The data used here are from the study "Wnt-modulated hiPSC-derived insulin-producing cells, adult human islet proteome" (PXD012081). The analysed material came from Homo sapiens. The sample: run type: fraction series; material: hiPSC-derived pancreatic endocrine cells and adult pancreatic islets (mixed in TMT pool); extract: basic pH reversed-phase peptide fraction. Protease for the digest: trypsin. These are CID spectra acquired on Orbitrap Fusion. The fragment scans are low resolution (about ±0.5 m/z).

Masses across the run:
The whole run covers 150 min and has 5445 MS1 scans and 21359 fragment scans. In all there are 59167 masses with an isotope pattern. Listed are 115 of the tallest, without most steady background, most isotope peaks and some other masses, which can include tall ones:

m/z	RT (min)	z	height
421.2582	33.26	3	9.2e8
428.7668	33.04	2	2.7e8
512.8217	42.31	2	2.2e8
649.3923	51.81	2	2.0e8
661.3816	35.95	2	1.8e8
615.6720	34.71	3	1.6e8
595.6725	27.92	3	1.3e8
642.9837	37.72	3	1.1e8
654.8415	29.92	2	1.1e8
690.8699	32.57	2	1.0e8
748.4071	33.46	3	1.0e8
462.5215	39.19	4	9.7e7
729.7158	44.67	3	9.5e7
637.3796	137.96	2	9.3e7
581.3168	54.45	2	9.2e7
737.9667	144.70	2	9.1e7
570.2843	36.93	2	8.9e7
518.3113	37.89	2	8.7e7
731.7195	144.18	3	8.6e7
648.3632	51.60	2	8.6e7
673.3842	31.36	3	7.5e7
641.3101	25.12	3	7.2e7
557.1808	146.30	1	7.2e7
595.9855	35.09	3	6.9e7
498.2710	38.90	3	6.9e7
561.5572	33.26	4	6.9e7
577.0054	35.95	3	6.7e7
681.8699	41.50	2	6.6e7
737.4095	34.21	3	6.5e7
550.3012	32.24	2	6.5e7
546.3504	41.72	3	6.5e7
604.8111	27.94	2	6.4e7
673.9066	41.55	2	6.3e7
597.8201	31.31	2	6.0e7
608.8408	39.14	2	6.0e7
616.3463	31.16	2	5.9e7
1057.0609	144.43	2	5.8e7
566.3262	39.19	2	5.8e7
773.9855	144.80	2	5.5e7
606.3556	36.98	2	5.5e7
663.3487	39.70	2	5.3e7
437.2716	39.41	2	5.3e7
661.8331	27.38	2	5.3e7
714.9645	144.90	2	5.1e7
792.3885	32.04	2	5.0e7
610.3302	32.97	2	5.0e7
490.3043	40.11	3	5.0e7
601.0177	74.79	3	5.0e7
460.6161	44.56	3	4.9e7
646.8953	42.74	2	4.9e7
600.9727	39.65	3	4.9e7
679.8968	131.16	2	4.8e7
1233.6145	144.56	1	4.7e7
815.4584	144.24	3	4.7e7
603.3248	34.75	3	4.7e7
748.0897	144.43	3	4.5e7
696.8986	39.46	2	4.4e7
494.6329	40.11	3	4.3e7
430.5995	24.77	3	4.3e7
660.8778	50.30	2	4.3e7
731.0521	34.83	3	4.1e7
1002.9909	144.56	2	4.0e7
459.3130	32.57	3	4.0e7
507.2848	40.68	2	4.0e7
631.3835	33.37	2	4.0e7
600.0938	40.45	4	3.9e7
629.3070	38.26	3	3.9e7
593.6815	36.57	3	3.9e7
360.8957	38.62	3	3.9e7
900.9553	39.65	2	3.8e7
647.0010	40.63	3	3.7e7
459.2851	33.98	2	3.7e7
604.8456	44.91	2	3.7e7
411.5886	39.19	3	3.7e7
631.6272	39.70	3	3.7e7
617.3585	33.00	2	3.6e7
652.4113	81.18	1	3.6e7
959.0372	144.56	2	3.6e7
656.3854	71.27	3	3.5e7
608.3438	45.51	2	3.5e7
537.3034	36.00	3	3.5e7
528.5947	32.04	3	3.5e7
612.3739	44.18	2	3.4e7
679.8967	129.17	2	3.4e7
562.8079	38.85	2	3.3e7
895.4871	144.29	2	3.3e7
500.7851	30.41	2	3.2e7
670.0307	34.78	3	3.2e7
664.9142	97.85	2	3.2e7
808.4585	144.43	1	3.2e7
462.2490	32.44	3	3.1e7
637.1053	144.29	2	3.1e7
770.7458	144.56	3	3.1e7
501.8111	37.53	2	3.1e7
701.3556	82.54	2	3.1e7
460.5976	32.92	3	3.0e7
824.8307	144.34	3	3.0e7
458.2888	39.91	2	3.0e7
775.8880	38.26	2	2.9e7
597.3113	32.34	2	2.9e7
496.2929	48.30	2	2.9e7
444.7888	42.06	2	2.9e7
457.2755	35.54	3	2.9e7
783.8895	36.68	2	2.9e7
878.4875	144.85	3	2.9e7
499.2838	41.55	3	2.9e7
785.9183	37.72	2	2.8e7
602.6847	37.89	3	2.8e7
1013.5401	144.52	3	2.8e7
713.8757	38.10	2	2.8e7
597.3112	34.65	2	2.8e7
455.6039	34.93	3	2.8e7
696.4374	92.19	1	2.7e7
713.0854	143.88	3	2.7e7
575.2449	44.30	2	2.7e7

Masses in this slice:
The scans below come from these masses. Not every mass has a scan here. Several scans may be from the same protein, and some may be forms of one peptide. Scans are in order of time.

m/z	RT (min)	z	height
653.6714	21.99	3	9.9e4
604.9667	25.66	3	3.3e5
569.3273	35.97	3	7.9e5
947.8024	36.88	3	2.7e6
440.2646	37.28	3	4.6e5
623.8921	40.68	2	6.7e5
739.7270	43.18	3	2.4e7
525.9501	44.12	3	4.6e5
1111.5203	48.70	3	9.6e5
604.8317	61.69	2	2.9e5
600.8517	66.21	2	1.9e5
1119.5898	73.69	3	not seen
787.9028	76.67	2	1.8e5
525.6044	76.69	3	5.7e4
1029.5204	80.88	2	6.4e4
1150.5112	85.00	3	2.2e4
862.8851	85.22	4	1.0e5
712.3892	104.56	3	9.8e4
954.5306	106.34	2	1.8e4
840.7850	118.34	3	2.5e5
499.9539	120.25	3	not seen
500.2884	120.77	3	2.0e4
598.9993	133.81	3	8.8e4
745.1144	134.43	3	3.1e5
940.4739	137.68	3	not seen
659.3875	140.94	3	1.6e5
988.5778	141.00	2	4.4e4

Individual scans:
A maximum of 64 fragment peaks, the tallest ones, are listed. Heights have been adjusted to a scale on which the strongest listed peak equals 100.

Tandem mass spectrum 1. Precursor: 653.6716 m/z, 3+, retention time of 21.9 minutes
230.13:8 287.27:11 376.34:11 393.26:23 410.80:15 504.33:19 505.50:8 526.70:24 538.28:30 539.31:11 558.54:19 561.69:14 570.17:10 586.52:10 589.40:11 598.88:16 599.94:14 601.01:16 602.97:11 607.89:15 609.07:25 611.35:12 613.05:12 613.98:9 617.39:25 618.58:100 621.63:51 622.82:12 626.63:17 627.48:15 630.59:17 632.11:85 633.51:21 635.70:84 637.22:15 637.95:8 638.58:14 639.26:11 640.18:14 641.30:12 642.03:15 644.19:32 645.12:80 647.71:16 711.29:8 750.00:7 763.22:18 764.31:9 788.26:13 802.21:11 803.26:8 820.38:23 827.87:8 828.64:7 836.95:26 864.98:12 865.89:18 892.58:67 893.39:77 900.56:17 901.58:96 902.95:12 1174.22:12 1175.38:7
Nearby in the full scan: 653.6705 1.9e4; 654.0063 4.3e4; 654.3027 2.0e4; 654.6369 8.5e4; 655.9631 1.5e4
Shortlist:
- (tmt)-GPPGPQGPAGEQGPRGDR, 99%
What each peak is: b1 287.27; y7^2+ 393.26; b4 538.28; b4 isotope 539.31; y17^3+ 558.54; y11^2+ 570.17; y12^2+ 598.88; b5-18 617.39; y6-18 639.26; y6-17 640.18; precursor-18^3+ 647.71; y14^2+ 711.29; b6 763.22; b6 isotope 764.31; y16^2+ 788.26; b7 820.38; y17-18^2+ 827.87; y17^2+ 836.95; b17^2+ 893.39

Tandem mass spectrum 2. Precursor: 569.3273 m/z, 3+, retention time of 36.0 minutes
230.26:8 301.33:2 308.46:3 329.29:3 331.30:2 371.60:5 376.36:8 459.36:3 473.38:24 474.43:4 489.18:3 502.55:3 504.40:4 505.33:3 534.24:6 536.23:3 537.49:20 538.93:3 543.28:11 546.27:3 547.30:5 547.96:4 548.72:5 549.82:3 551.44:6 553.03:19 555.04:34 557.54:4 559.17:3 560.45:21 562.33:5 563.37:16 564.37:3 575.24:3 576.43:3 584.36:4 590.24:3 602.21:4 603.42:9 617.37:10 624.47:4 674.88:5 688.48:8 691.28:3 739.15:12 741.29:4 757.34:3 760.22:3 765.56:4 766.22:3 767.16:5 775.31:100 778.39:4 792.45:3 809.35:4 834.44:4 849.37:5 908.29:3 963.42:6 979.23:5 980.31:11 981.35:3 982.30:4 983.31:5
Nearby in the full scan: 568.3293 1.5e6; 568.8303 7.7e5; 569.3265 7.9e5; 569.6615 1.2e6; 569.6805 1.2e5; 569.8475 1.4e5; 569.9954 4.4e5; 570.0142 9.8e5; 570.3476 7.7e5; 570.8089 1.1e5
Shortlist:
- (tmt)-TQMTSAVREPK(tmt), 99%
What each peak is: b2^2+ 230.26; b1 331.30; y1 376.36; b2 459.36; y2 473.38; y2 isotope 474.43; b8^2+ 553.03; a3 562.33; precursor-18^3+ 563.37; y3-18 584.36; b3 590.24; b9^2+ 617.37; y9^2+ 624.47; y10^2+ 688.48; b4 691.28; b5 778.39; b6 849.37

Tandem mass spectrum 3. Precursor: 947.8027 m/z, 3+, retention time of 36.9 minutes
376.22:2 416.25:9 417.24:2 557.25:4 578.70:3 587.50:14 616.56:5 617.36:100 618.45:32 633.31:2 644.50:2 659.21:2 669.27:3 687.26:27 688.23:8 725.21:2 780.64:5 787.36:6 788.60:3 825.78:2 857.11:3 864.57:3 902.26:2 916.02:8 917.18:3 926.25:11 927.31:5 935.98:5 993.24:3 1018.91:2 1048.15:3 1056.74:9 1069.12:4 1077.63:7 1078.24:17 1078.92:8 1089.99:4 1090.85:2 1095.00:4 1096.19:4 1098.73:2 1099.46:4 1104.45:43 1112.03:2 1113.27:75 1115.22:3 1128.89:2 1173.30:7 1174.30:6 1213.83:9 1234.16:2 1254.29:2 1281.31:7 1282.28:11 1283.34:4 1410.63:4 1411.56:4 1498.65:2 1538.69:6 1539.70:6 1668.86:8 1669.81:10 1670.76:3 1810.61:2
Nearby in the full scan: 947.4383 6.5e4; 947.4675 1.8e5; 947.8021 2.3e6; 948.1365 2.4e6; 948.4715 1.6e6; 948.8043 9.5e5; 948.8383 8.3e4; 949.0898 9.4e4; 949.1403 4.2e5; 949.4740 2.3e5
Shortlist:
- (tmt)-GEP(ox)GTP(ox)GSP(ox)GPAGASGNP(ox)GTDGIP(ox)GAK(tmt), 70%
What each peak is: y1 376.22; b2 416.25; b2 isotope 417.24; y10^2+ 587.50; y4 617.36; y4 isotope 618.45; y11^2+ 644.50; b5-18 669.27; b5 687.26; b5 isotope 688.23; y15^2+ 780.64; y6 787.36; y17^2+ 864.57; y7 902.26; b8-18 926.25; b8-18 isotope 927.31; y20^2+ 993.24; b21-18^2+ 1018.91; b22^2+ 1056.74; y22-18^2+ 1069.12; y22^2+ 1078.24; b23-18^2+ 1104.45; b23^2+ 1113.27; y25^2+ 1213.83; b12 1282.28; b12 isotope 1283.34; b14 1410.63; b14 isotope 1411.56; b17 1668.86; b17 isotope 1669.81

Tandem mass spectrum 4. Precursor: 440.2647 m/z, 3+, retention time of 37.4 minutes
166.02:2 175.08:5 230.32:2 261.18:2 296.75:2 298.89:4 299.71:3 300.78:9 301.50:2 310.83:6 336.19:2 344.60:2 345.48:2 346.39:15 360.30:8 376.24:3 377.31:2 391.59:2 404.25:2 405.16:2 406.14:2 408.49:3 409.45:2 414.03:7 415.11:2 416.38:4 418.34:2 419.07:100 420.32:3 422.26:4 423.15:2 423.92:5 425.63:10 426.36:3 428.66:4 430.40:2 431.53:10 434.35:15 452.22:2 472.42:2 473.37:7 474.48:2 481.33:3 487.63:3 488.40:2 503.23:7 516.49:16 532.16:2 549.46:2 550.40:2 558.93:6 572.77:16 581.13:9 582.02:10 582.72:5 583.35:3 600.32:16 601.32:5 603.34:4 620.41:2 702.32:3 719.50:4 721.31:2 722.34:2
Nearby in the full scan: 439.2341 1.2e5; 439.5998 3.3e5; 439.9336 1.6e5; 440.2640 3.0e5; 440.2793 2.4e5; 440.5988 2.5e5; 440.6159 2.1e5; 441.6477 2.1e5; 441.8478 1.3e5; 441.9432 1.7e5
Shortlist:
- (tmt)-RYAVPSAGLR, 99%
What each peak is: y1 175.08; y6^2+ 300.78; b4^2+ 360.30; y4 416.38; precursor-18^3+ 434.35; y5 503.23; b8^2+ 516.49; b9^2+ 572.77; y6 600.32; y6 isotope 601.32; b3-17 603.34; b4 719.50

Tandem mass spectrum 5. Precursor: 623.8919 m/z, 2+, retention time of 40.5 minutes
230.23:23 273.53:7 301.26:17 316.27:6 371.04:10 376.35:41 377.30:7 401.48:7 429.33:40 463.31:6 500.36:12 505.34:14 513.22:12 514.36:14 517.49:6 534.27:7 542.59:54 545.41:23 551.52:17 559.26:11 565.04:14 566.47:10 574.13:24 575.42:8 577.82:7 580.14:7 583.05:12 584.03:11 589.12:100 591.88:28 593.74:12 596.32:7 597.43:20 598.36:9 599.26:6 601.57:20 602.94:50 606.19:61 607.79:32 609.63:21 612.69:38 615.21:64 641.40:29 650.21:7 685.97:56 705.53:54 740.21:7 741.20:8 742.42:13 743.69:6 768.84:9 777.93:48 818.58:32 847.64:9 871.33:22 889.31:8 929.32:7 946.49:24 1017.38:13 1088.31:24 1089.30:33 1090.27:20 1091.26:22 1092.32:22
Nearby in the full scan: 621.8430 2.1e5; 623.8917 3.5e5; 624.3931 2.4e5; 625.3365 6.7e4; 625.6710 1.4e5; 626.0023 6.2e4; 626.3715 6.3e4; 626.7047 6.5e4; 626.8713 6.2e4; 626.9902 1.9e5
Shortlist:
- (tmt)-AQIVTEK(tmt), 99%
What each peak is: b1 301.26; y1 376.35; y1 isotope 377.30; b2 429.33; y2 505.34; a3 514.36; b3 542.59; y3 606.19; precursor-18^2+ 615.21; b4 641.40; y4 705.53; b5 742.42; y5 818.58; y6 946.49

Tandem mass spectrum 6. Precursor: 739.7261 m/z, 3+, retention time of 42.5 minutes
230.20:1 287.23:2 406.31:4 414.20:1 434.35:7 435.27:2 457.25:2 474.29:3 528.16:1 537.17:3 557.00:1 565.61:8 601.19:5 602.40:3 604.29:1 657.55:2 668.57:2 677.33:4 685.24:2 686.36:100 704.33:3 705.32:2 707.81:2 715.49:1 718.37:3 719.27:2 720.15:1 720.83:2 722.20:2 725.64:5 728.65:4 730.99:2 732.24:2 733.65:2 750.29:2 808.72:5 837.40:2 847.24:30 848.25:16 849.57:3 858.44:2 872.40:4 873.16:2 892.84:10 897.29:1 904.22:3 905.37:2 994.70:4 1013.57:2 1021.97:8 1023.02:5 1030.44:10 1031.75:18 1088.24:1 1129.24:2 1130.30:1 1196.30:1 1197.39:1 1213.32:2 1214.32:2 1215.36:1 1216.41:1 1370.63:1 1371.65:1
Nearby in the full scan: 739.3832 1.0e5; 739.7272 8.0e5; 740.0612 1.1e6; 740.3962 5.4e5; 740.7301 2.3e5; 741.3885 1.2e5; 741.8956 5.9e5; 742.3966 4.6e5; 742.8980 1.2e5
Shortlist:
- (tmt)-GFP(ox)GQDGLAGP(ox)K(tmt)GAP(ox)GER, 75%
What each peak is: a2 406.31; b2 434.35; b2 isotope 435.27; y4 474.29; y9^2+ 565.61; y10^2+ 601.19; y12^2+ 686.36; b12^2+ 808.72; b6 847.24; b6 isotope 848.25; b14^2+ 872.40; y16^2+ 892.84; b17^2+ 1021.97

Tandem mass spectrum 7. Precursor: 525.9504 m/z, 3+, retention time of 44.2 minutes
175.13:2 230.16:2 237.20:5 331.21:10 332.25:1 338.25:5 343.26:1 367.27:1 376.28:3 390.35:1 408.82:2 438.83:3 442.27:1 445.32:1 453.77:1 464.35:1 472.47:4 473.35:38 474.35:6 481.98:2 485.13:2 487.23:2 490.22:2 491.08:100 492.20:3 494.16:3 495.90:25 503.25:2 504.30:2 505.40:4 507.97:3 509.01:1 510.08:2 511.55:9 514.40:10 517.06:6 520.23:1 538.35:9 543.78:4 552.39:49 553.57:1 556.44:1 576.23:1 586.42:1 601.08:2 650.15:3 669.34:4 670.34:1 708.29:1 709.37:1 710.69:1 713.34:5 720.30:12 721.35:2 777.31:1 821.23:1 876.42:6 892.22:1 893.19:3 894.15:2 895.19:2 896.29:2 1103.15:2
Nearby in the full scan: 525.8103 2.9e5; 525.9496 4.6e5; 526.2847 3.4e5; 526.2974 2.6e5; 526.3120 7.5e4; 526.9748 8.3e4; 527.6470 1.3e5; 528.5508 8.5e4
Shortlist:
- (tmt)-HSFC(cam)DNLPK(tmt), 99%
What each peak is: y2^2+ 237.20; y1 376.28; b5^2+ 438.83; y2 473.35; y2 isotope 474.35; b6^2+ 495.90; b7^2+ 552.39; b5 876.42

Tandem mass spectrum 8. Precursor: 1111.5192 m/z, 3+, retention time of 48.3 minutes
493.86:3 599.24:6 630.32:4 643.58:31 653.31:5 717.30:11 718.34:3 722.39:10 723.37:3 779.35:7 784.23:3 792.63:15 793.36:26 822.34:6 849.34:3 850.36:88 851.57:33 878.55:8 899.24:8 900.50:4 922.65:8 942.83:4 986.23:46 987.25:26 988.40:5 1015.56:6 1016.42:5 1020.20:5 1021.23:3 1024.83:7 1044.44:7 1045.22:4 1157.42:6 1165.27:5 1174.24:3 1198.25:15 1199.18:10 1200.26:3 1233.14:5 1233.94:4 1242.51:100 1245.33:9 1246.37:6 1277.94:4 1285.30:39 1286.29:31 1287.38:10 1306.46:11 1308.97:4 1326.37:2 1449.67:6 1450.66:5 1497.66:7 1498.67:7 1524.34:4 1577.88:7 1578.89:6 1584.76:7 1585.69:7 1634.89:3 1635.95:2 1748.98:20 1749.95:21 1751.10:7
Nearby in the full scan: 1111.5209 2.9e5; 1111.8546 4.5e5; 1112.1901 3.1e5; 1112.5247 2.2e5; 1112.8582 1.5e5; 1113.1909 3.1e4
Shortlist:
- (tmt)-GPP(ox)GPAGAP(ox)GPQGFQGNP(ox)GEP(ox)GEP(ox)GVSGPM(ox)GPR, 20%
- (tmt)-GPP(ox)GPAGAP(ox)GPQGFQGNP(ox)GEP(ox)GEP(ox)GVSGP(ox)MGPR, 10%
- (tmt)-GPP(ox)GPAGAP(ox)GPQGFQGNP(ox)GEP(ox)GEP(ox)GVSGPMGP(ox)R, 10%
What each peak is for the first candidate: y10^2+ 493.86; y6 630.32; y13^2+ 643.58; y7 717.30; y7 isotope 718.34; b6 722.39; b6 isotope 723.37; b7 779.35; y16^2+ 792.63; b8 850.36; y18^2+ 878.55; y10 986.23; y10 isotope 987.25; y21^2+ 1044.44; b23^2+ 1174.24; y25^2+ 1242.51; b12 1245.33; b12 isotope 1246.37; y13 1285.30; y13 isotope 1286.29; y27^2+ 1306.46; b14 1449.67; b14 isotope 1450.66; b15 1577.88; b15 isotope 1578.89; y16 1584.76; y16 isotope 1585.69; b16 1634.89; b16 isotope 1635.95; b17 1748.98; b17 isotope 1749.95

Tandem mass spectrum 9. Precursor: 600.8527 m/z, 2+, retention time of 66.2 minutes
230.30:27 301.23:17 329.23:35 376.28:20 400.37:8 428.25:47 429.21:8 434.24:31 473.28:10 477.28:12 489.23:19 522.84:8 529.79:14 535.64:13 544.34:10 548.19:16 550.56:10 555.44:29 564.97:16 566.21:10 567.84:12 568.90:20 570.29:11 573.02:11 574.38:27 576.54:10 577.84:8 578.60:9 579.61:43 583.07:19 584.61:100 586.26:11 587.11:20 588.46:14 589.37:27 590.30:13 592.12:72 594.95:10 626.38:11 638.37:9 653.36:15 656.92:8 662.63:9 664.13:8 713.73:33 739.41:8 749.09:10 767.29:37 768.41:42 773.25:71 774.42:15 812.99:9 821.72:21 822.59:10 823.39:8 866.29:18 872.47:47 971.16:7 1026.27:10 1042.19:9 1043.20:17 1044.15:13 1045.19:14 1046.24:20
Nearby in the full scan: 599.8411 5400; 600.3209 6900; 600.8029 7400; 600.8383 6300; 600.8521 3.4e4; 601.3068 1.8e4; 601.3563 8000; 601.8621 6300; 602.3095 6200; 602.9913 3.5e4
Shortlist:
- (tmt)-VVPIEVC(cam)R, 98%
What each peak is: a1 301.23; b1 329.23; a2 400.37; b2 428.25; b2 isotope 429.21; y3 434.24; precursor-18^2+ 592.12; b4 638.37; a5 739.41; b5 767.29; y6 773.25; y6 isotope 774.42; y7 872.47

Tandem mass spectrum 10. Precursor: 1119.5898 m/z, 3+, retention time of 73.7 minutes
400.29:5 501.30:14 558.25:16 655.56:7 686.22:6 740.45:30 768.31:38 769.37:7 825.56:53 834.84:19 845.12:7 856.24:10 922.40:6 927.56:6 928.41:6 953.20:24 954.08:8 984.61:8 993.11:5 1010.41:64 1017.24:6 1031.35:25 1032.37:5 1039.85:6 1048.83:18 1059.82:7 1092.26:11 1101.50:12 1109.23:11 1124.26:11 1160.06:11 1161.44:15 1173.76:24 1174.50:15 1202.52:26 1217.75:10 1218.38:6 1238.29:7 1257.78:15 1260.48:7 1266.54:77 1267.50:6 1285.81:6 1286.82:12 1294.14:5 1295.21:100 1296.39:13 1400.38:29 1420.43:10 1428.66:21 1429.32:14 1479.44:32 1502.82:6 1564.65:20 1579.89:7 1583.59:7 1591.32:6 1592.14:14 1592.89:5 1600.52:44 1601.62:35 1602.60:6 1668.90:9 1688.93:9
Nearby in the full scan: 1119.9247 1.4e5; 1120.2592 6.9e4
Shortlist: unknown

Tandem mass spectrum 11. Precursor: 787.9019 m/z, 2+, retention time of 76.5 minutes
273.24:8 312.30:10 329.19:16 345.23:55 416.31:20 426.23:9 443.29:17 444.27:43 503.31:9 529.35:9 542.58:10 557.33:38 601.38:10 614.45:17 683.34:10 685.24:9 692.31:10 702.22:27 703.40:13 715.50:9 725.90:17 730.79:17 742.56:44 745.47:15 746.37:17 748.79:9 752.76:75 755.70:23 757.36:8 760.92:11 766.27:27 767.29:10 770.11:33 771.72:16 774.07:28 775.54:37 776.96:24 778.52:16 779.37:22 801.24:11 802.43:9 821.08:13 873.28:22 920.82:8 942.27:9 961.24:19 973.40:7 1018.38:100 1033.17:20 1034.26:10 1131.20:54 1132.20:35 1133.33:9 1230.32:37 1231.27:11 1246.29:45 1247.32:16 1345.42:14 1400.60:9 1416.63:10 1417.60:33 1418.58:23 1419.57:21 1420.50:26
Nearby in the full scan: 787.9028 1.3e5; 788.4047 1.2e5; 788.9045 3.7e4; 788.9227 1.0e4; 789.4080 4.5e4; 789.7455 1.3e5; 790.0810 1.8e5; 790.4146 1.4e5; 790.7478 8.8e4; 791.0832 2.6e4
Shortlist:
- (tmt)-DVLGC(cam)VC(cam)VNPGR, 99%
What each peak is: y3 329.19; b1 345.23; b2 444.27; b3 557.33; y6 702.22; y6 isotope 703.40; b5 774.07; precursor-18^2+ 778.52; y7 801.24; b6 873.28; y8 961.24; y9 1018.38; b7 1033.17; b7 isotope 1034.26; y10 1131.20; y10 isotope 1132.20; y11 1230.32; y11 isotope 1231.27; b9 1246.29; b9 isotope 1247.32; b11 1400.60

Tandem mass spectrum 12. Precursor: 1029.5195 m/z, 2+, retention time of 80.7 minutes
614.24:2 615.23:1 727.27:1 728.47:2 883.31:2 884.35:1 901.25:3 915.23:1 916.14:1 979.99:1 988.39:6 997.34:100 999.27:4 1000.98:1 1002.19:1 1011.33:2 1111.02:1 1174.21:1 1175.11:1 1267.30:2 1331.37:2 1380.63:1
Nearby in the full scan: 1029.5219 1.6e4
Shortlist:
- (tmt)-AGGAQLGVMQGPMGPM(ox)GPR via the M+1 peak, 15%
- (tmt)-AGGAQLGVMQGPM(ox)GPMGPR via the M+1 peak, 10%
- (tmt)-AGGAQLGVMQGPMGP(ox)MGPR via the M+1 peak, 5%
- (tmt)-AGGAQLGVMQGPMGPMGP(ox)R via the M+1 peak, 5%
What each peak is for the first candidate: b5 614.24; b6 727.27; b8 883.31; b8 isotope 884.35; b9-17 997.34

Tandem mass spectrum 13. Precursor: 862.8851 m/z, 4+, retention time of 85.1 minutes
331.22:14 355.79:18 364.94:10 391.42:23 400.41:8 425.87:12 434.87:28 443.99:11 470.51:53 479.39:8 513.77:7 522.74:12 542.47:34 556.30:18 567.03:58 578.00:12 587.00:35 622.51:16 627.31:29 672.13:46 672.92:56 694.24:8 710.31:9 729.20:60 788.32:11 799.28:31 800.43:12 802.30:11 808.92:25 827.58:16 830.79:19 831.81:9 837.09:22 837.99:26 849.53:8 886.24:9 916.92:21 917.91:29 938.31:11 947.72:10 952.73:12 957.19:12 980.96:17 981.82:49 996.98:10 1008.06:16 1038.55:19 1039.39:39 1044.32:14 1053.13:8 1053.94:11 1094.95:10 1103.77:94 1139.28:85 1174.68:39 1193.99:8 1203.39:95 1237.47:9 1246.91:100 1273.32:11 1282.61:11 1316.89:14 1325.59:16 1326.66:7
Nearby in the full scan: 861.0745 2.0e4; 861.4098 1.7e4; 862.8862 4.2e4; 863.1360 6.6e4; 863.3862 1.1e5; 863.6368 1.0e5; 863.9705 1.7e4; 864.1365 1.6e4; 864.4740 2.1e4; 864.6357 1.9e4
Shortlist:
- (tmt)-TPGAATASASGAAEDGAC(cam)GC(cam)LPNPGTFEEC(cam)HR, 99%
What each peak is: b1 331.22; b10-18^2+ 513.77; b4 556.30; y9^2+ 567.03; b12^2+ 587.00; b5 627.31; b6-18 710.31; b7 799.28; b7 isotope 800.43; b19^2+ 916.92; y16^2+ 952.73; y17^2+ 981.82; b20^2+ 996.98; y30^3+ 1008.06; y18^2+ 1039.39; b10 or b21-18^2+ 1044.32; b21^2+ 1053.94; y19^2+ 1103.77; y20^2+ 1139.28; y21^2+ 1174.68; y22^2+ 1203.39; y23^2+ 1246.91; y25^2+ or y11-18 1325.59

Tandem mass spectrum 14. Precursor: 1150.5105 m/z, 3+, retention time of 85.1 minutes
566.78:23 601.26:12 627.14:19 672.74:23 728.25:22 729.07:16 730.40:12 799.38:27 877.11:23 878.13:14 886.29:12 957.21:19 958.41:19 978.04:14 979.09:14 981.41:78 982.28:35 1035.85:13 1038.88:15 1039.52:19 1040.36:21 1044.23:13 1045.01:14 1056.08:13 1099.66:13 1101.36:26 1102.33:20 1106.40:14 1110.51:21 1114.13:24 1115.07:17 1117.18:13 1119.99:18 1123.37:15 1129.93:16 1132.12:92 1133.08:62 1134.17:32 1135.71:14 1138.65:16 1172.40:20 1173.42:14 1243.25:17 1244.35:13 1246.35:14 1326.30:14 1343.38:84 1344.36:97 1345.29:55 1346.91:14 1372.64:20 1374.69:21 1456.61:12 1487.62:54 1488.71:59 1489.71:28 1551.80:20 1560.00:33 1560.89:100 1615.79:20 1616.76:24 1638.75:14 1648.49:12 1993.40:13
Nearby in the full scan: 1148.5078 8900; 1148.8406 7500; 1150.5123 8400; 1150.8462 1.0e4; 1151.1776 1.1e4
Shortlist:
- (tmt)-TPGAATASASGAAEDGAC(cam)GC(cam)LPNPGTFEEC(cam)HR via the M+1 peak, 90%
What each peak is: y9^2+ 566.78; y4 601.26; b5 627.14; b6 728.25; b7 or b17-18^2+ 799.38; y6 877.11; y6 isotope 878.13; b8 886.29; b9 957.21; y7 978.04; y17^2+ 981.41; y18^2+ 1038.88; b10 or b21-18^2+ 1044.23; b11 1101.36; b11 isotope 1102.33; y20-18^2+ 1129.93; y9 1132.12; y9 isotope 1133.08; y20^2+ 1138.65; b12 1172.40; b12 isotope 1173.42; y10 or y23^2+ 1246.35; y11-17 1326.30; y11 1343.38; b14 1372.64; y12 1456.61; b15 1487.62; b29^2+ 1488.71; y31^2+ or b30-18^2+ 1560.00; b17 1615.79; y13 1616.76

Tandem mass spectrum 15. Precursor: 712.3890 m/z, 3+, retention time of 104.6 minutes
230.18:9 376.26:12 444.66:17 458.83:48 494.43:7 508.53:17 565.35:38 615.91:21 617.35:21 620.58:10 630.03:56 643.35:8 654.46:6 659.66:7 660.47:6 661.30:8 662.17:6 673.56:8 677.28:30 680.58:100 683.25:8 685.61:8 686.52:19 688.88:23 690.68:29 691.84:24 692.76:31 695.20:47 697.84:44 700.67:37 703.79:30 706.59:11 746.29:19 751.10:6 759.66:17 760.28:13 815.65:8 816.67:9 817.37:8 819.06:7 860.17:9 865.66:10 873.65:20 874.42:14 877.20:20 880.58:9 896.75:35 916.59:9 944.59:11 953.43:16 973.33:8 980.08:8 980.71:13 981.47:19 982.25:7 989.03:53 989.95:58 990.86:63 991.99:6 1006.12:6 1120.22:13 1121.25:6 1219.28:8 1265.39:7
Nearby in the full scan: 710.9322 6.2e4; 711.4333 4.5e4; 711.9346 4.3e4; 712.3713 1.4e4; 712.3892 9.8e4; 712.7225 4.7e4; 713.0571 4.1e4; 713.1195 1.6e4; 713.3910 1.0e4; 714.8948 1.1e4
Shortlist:
- (tmt)-LK(tmt)SEVNEMENNLTR, 99%
What each peak is: b4^2+ 458.83; b5^2+ 508.53; b6^2+ 565.35; y5 617.35; b7^2+ 630.03; b8-18^2+ 686.52; b8^2+ 695.20; b2 700.67; precursor-18^3+ 706.59; y6 746.29; b9-18^2+ 751.10; b9^2+ 760.28; b10^2+ 817.37; y7 877.20; y13^2+ 896.75; b4 916.59; b13^2+ 981.47

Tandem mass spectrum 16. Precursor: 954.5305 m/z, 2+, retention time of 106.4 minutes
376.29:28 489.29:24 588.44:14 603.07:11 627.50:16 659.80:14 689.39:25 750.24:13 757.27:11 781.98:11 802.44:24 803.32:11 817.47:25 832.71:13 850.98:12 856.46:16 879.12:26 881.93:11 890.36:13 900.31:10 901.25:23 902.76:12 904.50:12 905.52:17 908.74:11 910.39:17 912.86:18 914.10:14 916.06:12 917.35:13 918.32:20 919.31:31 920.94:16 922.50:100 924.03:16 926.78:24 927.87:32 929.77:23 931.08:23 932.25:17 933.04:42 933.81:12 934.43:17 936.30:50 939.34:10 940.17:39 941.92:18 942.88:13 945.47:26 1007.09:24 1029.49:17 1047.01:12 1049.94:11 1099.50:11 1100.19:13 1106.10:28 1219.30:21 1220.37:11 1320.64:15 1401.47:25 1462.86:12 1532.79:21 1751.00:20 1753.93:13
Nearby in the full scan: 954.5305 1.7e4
Shortlist:
- (tmt)-SQ(deam)GC(cam)SEQVLTVLK(tmt), 95%
What each peak is: y1 376.29; y2 489.29; y3 588.44; y4 689.39; b5 750.24; y5 802.44; y5 isotope 803.32; b6 879.12; y6 901.25; precursor-18^2+ 945.47; b7 1007.09; y7 1029.49; b9 1219.30; b9 isotope 1220.37; b10 1320.64; b11-18 1401.47; y11 1462.86; b12 1532.79

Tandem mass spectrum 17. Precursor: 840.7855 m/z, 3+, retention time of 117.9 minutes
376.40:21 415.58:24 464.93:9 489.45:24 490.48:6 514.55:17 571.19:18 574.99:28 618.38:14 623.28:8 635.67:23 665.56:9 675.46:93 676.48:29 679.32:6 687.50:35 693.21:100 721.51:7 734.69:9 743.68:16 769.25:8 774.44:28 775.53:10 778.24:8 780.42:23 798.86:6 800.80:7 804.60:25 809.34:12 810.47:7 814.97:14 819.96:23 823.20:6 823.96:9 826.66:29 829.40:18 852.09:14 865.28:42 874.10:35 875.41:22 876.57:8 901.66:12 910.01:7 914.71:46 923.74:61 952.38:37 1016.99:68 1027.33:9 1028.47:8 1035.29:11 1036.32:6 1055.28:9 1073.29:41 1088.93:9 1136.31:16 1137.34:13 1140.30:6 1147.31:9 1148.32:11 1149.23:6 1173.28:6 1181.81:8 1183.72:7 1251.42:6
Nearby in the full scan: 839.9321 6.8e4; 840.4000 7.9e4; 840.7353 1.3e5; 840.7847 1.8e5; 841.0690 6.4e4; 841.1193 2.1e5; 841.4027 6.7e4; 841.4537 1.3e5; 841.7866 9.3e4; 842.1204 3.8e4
Shortlist:
- (tmt)-DRNVDVVLEDTC(cam)TVGEIK(tmt), 99%
What each peak is: y1 376.40; b6^2+ 464.93; y2 489.45; y2 isotope 490.48; b7^2+ 514.55; y3 618.38; b9^2+ 635.67; y4 675.46; y4 isotope 676.48; b10^2+ 693.21; b11^2+ 743.68; y5 774.44; y5 isotope 775.53; b5 829.40; b13^2+ 874.10; y6 875.41; y6 isotope 876.57; b14-18^2+ 914.71; b14^2+ 923.74; b15^2+ 952.38; b16^2+ 1016.99; b17^2+ 1073.29; y17^2+ 1088.93

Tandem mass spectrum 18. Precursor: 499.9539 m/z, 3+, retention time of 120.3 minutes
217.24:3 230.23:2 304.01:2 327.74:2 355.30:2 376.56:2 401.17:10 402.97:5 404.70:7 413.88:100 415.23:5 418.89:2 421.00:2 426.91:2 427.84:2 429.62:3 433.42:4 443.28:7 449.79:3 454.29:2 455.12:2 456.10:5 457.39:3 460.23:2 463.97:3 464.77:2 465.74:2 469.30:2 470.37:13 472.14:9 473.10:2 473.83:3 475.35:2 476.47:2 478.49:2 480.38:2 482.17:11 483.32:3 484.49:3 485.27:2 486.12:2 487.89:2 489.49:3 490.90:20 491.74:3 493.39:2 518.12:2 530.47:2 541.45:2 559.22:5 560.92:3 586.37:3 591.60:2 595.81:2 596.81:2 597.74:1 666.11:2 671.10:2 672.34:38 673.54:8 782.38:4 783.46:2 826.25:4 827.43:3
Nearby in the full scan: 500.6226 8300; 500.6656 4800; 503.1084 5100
Shortlist:
- (tmt)-DLTIPGLSPAER, 85%
What each peak is: y8^2+ or b6^2+ 413.88; y4-17 455.12; y9^2+ or b7^2+ 470.37; y4 472.14; y4 isotope 473.10; b4 or y6 672.34

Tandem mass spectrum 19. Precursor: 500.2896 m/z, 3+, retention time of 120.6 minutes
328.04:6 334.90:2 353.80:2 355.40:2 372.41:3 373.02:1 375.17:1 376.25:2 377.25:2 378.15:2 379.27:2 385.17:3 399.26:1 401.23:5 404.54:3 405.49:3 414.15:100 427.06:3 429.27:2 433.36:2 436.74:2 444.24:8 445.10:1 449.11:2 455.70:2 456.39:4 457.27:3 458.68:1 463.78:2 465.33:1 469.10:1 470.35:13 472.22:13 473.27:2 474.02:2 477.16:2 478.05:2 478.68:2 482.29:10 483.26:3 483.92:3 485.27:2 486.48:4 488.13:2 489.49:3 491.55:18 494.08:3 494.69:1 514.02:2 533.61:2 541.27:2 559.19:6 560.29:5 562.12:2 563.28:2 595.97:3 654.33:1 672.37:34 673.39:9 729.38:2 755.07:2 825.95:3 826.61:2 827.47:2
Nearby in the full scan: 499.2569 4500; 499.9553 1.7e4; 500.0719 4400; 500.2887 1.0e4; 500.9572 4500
Shortlist:
- (tmt)-DLTIPGLSPAER via the M+1 peak, 95%
What each peak is: y8^2+ or b6^2+ 414.15; y9^2+ or b7^2+ 470.35; y4 472.22; y4 isotope 473.27; b4 or y6 672.37

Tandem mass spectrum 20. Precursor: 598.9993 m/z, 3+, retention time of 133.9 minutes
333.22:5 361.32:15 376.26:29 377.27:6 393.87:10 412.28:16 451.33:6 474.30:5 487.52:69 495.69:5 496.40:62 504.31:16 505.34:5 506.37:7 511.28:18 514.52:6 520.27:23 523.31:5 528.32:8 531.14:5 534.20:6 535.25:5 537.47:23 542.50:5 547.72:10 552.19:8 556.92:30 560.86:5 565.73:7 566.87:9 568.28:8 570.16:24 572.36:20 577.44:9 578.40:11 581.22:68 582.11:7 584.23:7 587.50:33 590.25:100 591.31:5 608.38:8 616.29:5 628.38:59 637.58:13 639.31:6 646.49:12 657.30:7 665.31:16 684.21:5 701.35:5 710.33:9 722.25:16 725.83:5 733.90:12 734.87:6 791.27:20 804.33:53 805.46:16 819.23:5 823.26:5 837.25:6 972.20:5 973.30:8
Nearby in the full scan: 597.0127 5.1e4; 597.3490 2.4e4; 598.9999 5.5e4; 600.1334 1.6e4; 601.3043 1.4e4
Shortlist:
- (tmt)-LNISFPATGC(cam)Q(deam)K(tmt), 99%
What each peak is: y1 376.26; y1 isotope 377.27; y5^2+ 412.28; b6^2+ 451.33; y7^2+ 496.40; b8-18^2+ 528.32; b8^2+ 537.47; b3-18 552.19; b9-18^2+ 556.92; b9^2+ 565.73; b3 or y8^2+ 570.16; b4-18 639.31; b4 657.30; y3 665.31; b11^2+ 710.33; y4 722.25; b5 804.33; b5 isotope 805.46; y5 823.26

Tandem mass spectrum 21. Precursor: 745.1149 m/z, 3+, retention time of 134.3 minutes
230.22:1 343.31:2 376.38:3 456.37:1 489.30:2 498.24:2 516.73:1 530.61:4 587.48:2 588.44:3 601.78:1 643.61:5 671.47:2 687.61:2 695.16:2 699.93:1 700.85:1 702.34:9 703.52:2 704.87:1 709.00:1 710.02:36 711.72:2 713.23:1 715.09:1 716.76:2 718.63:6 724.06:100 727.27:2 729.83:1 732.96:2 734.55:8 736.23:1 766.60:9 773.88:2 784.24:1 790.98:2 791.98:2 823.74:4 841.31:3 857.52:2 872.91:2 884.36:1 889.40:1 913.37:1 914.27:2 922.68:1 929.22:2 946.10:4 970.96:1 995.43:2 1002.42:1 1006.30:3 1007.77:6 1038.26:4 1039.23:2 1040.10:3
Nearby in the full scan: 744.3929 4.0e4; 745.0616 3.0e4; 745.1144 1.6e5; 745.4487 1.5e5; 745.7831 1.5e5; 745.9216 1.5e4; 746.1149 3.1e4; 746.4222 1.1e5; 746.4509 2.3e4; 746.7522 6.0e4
Shortlist:
- (tmt)-ILMDK(tmt)PEM(ox)NVVLK(tmt), 99%
What each peak is: y1 376.38; y2 489.30; y3 588.44; b7^2+ 643.61; y4 687.61; b4 702.34; b4 isotope 703.52; y9^2+ 766.60; b10^2+ 823.74; y12^2+ 946.10

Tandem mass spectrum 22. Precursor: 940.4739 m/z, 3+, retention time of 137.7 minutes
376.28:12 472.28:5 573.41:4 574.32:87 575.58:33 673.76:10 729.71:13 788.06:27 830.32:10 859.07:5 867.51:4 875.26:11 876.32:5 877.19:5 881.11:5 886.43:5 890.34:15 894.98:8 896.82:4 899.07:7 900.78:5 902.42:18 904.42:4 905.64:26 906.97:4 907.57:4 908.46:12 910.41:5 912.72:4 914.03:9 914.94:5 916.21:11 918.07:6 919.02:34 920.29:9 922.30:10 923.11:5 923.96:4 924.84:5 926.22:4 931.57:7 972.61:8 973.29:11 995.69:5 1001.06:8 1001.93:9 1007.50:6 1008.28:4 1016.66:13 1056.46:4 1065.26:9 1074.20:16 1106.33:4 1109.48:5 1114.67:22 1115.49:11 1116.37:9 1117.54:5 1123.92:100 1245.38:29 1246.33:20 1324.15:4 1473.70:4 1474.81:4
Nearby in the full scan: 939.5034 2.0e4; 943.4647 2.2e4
Shortlist:
- (tmt)-LESGLTNGDEPMDQDLSDVPTK(tmt), 99%
What each peak is: y1 376.28; b2 472.28; y3 574.32; y10^2+ 673.76; y12^2+ 788.06; b6 830.32; b14^2+ 859.07; y6 875.26; y6 isotope 876.32; b15^2+ 916.21; y16^2+ 995.69; b17-18^2+ 1007.50; b17^2+ 1016.66; b18^2+ 1074.20; b19-18^2+ 1114.67; b19^2+ 1123.92; b10 1245.38; b10 isotope 1246.33; b12 1473.70; b12 isotope 1474.81

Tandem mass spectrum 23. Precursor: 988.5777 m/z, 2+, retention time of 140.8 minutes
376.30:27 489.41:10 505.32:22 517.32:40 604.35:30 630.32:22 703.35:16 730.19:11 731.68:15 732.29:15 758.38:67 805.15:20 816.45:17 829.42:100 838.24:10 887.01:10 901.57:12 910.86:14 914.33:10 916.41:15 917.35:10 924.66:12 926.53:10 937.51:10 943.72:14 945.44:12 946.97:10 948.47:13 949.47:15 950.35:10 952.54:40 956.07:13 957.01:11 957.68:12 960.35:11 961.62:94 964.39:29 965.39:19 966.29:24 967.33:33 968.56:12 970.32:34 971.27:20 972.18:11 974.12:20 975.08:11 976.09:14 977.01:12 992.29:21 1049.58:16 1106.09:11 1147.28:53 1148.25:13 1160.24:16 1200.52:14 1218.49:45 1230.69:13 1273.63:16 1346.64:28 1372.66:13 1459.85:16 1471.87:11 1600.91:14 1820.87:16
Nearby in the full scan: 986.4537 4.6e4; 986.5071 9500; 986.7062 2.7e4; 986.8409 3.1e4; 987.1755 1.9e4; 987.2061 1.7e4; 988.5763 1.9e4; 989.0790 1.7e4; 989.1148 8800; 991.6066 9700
Shortlist:
- (tmt)-SAELQAYPALVVEK(tmt), 99%
What each peak is: y1 376.30; a3 489.41; y2 505.32; b3 517.32; y3 604.35; b4 630.32; y4 703.35; b5 758.38; y5 816.45; b6 829.42; b7 992.29; y8 1147.28; y8 isotope 1148.25; y9 1218.49; b10 1273.63; y10 1346.64; b11 1372.66; y11 1459.85; b12 1471.87; b13 1600.91

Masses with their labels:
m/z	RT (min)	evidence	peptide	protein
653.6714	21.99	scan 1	(tmt)-GPPGPQGPAGEQGPRGDR	COL2A1
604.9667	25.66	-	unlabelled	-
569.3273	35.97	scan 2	(tmt)-TQMTSAVREPK(tmt)	PRKDC
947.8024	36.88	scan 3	(tmt)-GEP(ox)GTP(ox)GSP(ox)GPAGASGNP(ox)GTDGIP(ox)GAK(tmt) (uncertain)	COL2A1, if the peptide is right
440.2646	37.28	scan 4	(tmt)-RYAVPSAGLR	PRKDC
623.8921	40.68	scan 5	(tmt)-AQIVTEK(tmt)	RTN4
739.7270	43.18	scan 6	(tmt)-GFP(ox)GQDGLAGP(ox)K(tmt)GAP(ox)GER (uncertain)	COL2A1, if the peptide is right
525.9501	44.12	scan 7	(tmt)-HSFC(cam)DNLPK(tmt)	ZNF462
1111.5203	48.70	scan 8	(tmt)-GPP(ox)GPAGAP(ox)GPQGFQGNP(ox)GEP(ox)GEP(ox)GVSGPM(ox)GPR (only a guess)	COL2A1, if the peptide is right
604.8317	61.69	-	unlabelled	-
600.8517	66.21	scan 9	(tmt)-VVPIEVC(cam)R	ZNF462
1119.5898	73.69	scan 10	unlabelled	-
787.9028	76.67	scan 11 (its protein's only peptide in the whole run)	(tmt)-DVLGC(cam)VC(cam)VNPGR	POLA2 (rests on one peptide)
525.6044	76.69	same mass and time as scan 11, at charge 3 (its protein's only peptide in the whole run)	(tmt)-DVLGC(cam)VC(cam)VNPGR	POLA2 (rests on one peptide)
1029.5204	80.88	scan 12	(tmt)-AGGAQLGVMQGPMGPM(ox)GPR via the M+1 peak (only a guess)	COL2A1, if the peptide is right
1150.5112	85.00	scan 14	(tmt)-TPGAATASASGAAEDGAC(cam)GC(cam)LPNPGTFEEC(cam)HR via the M+1 peak	TOMM40
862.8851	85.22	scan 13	(tmt)-TPGAATASASGAAEDGAC(cam)GC(cam)LPNPGTFEEC(cam)HR	TOMM40
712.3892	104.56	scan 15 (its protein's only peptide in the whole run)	(tmt)-LK(tmt)SEVNEMENNLTR	TAB2 (rests on one peptide)
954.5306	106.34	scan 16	(tmt)-SQ(deam)GC(cam)SEQVLTVLK(tmt)	PRKDC
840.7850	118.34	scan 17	(tmt)-DRNVDVVLEDTC(cam)TVGEIK(tmt)	FAF1
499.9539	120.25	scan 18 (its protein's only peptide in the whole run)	(tmt)-DLTIPGLSPAER	ACAD11 (rests on one peptide)
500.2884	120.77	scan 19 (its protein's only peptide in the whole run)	(tmt)-DLTIPGLSPAER via the M+1 peak	ACAD11 (rests on one peptide)
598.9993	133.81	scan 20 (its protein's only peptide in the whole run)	(tmt)-LNISFPATGC(cam)Q(deam)K(tmt)	RPS6 (rests on one peptide)
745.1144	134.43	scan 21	(tmt)-ILMDK(tmt)PEM(ox)NVVLK(tmt)	NPEPPS
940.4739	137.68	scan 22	(tmt)-LESGLTNGDEPMDQDLSDVPTK(tmt)	CPSF2
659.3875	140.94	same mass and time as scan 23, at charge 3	(tmt)-SAELQAYPALVVEK(tmt)	PRKDC
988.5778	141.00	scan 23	(tmt)-SAELQAYPALVVEK(tmt)	PRKDC

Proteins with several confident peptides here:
- Scans 2, 4, 16 and 23: 4 peptides of DNA-dependent protein kinase catalytic subunit (PRKDC, P78527). These scans cover residues 206-216, 264-273, 3290-3302 and 3436-3449 of its 4128 residues.
- Scans 7 and 9: 2 peptides of Zinc finger protein 462 (ZNF462, Q96JM2). These scans cover residues 623-631 and 2281-2288 of its 2506 residues.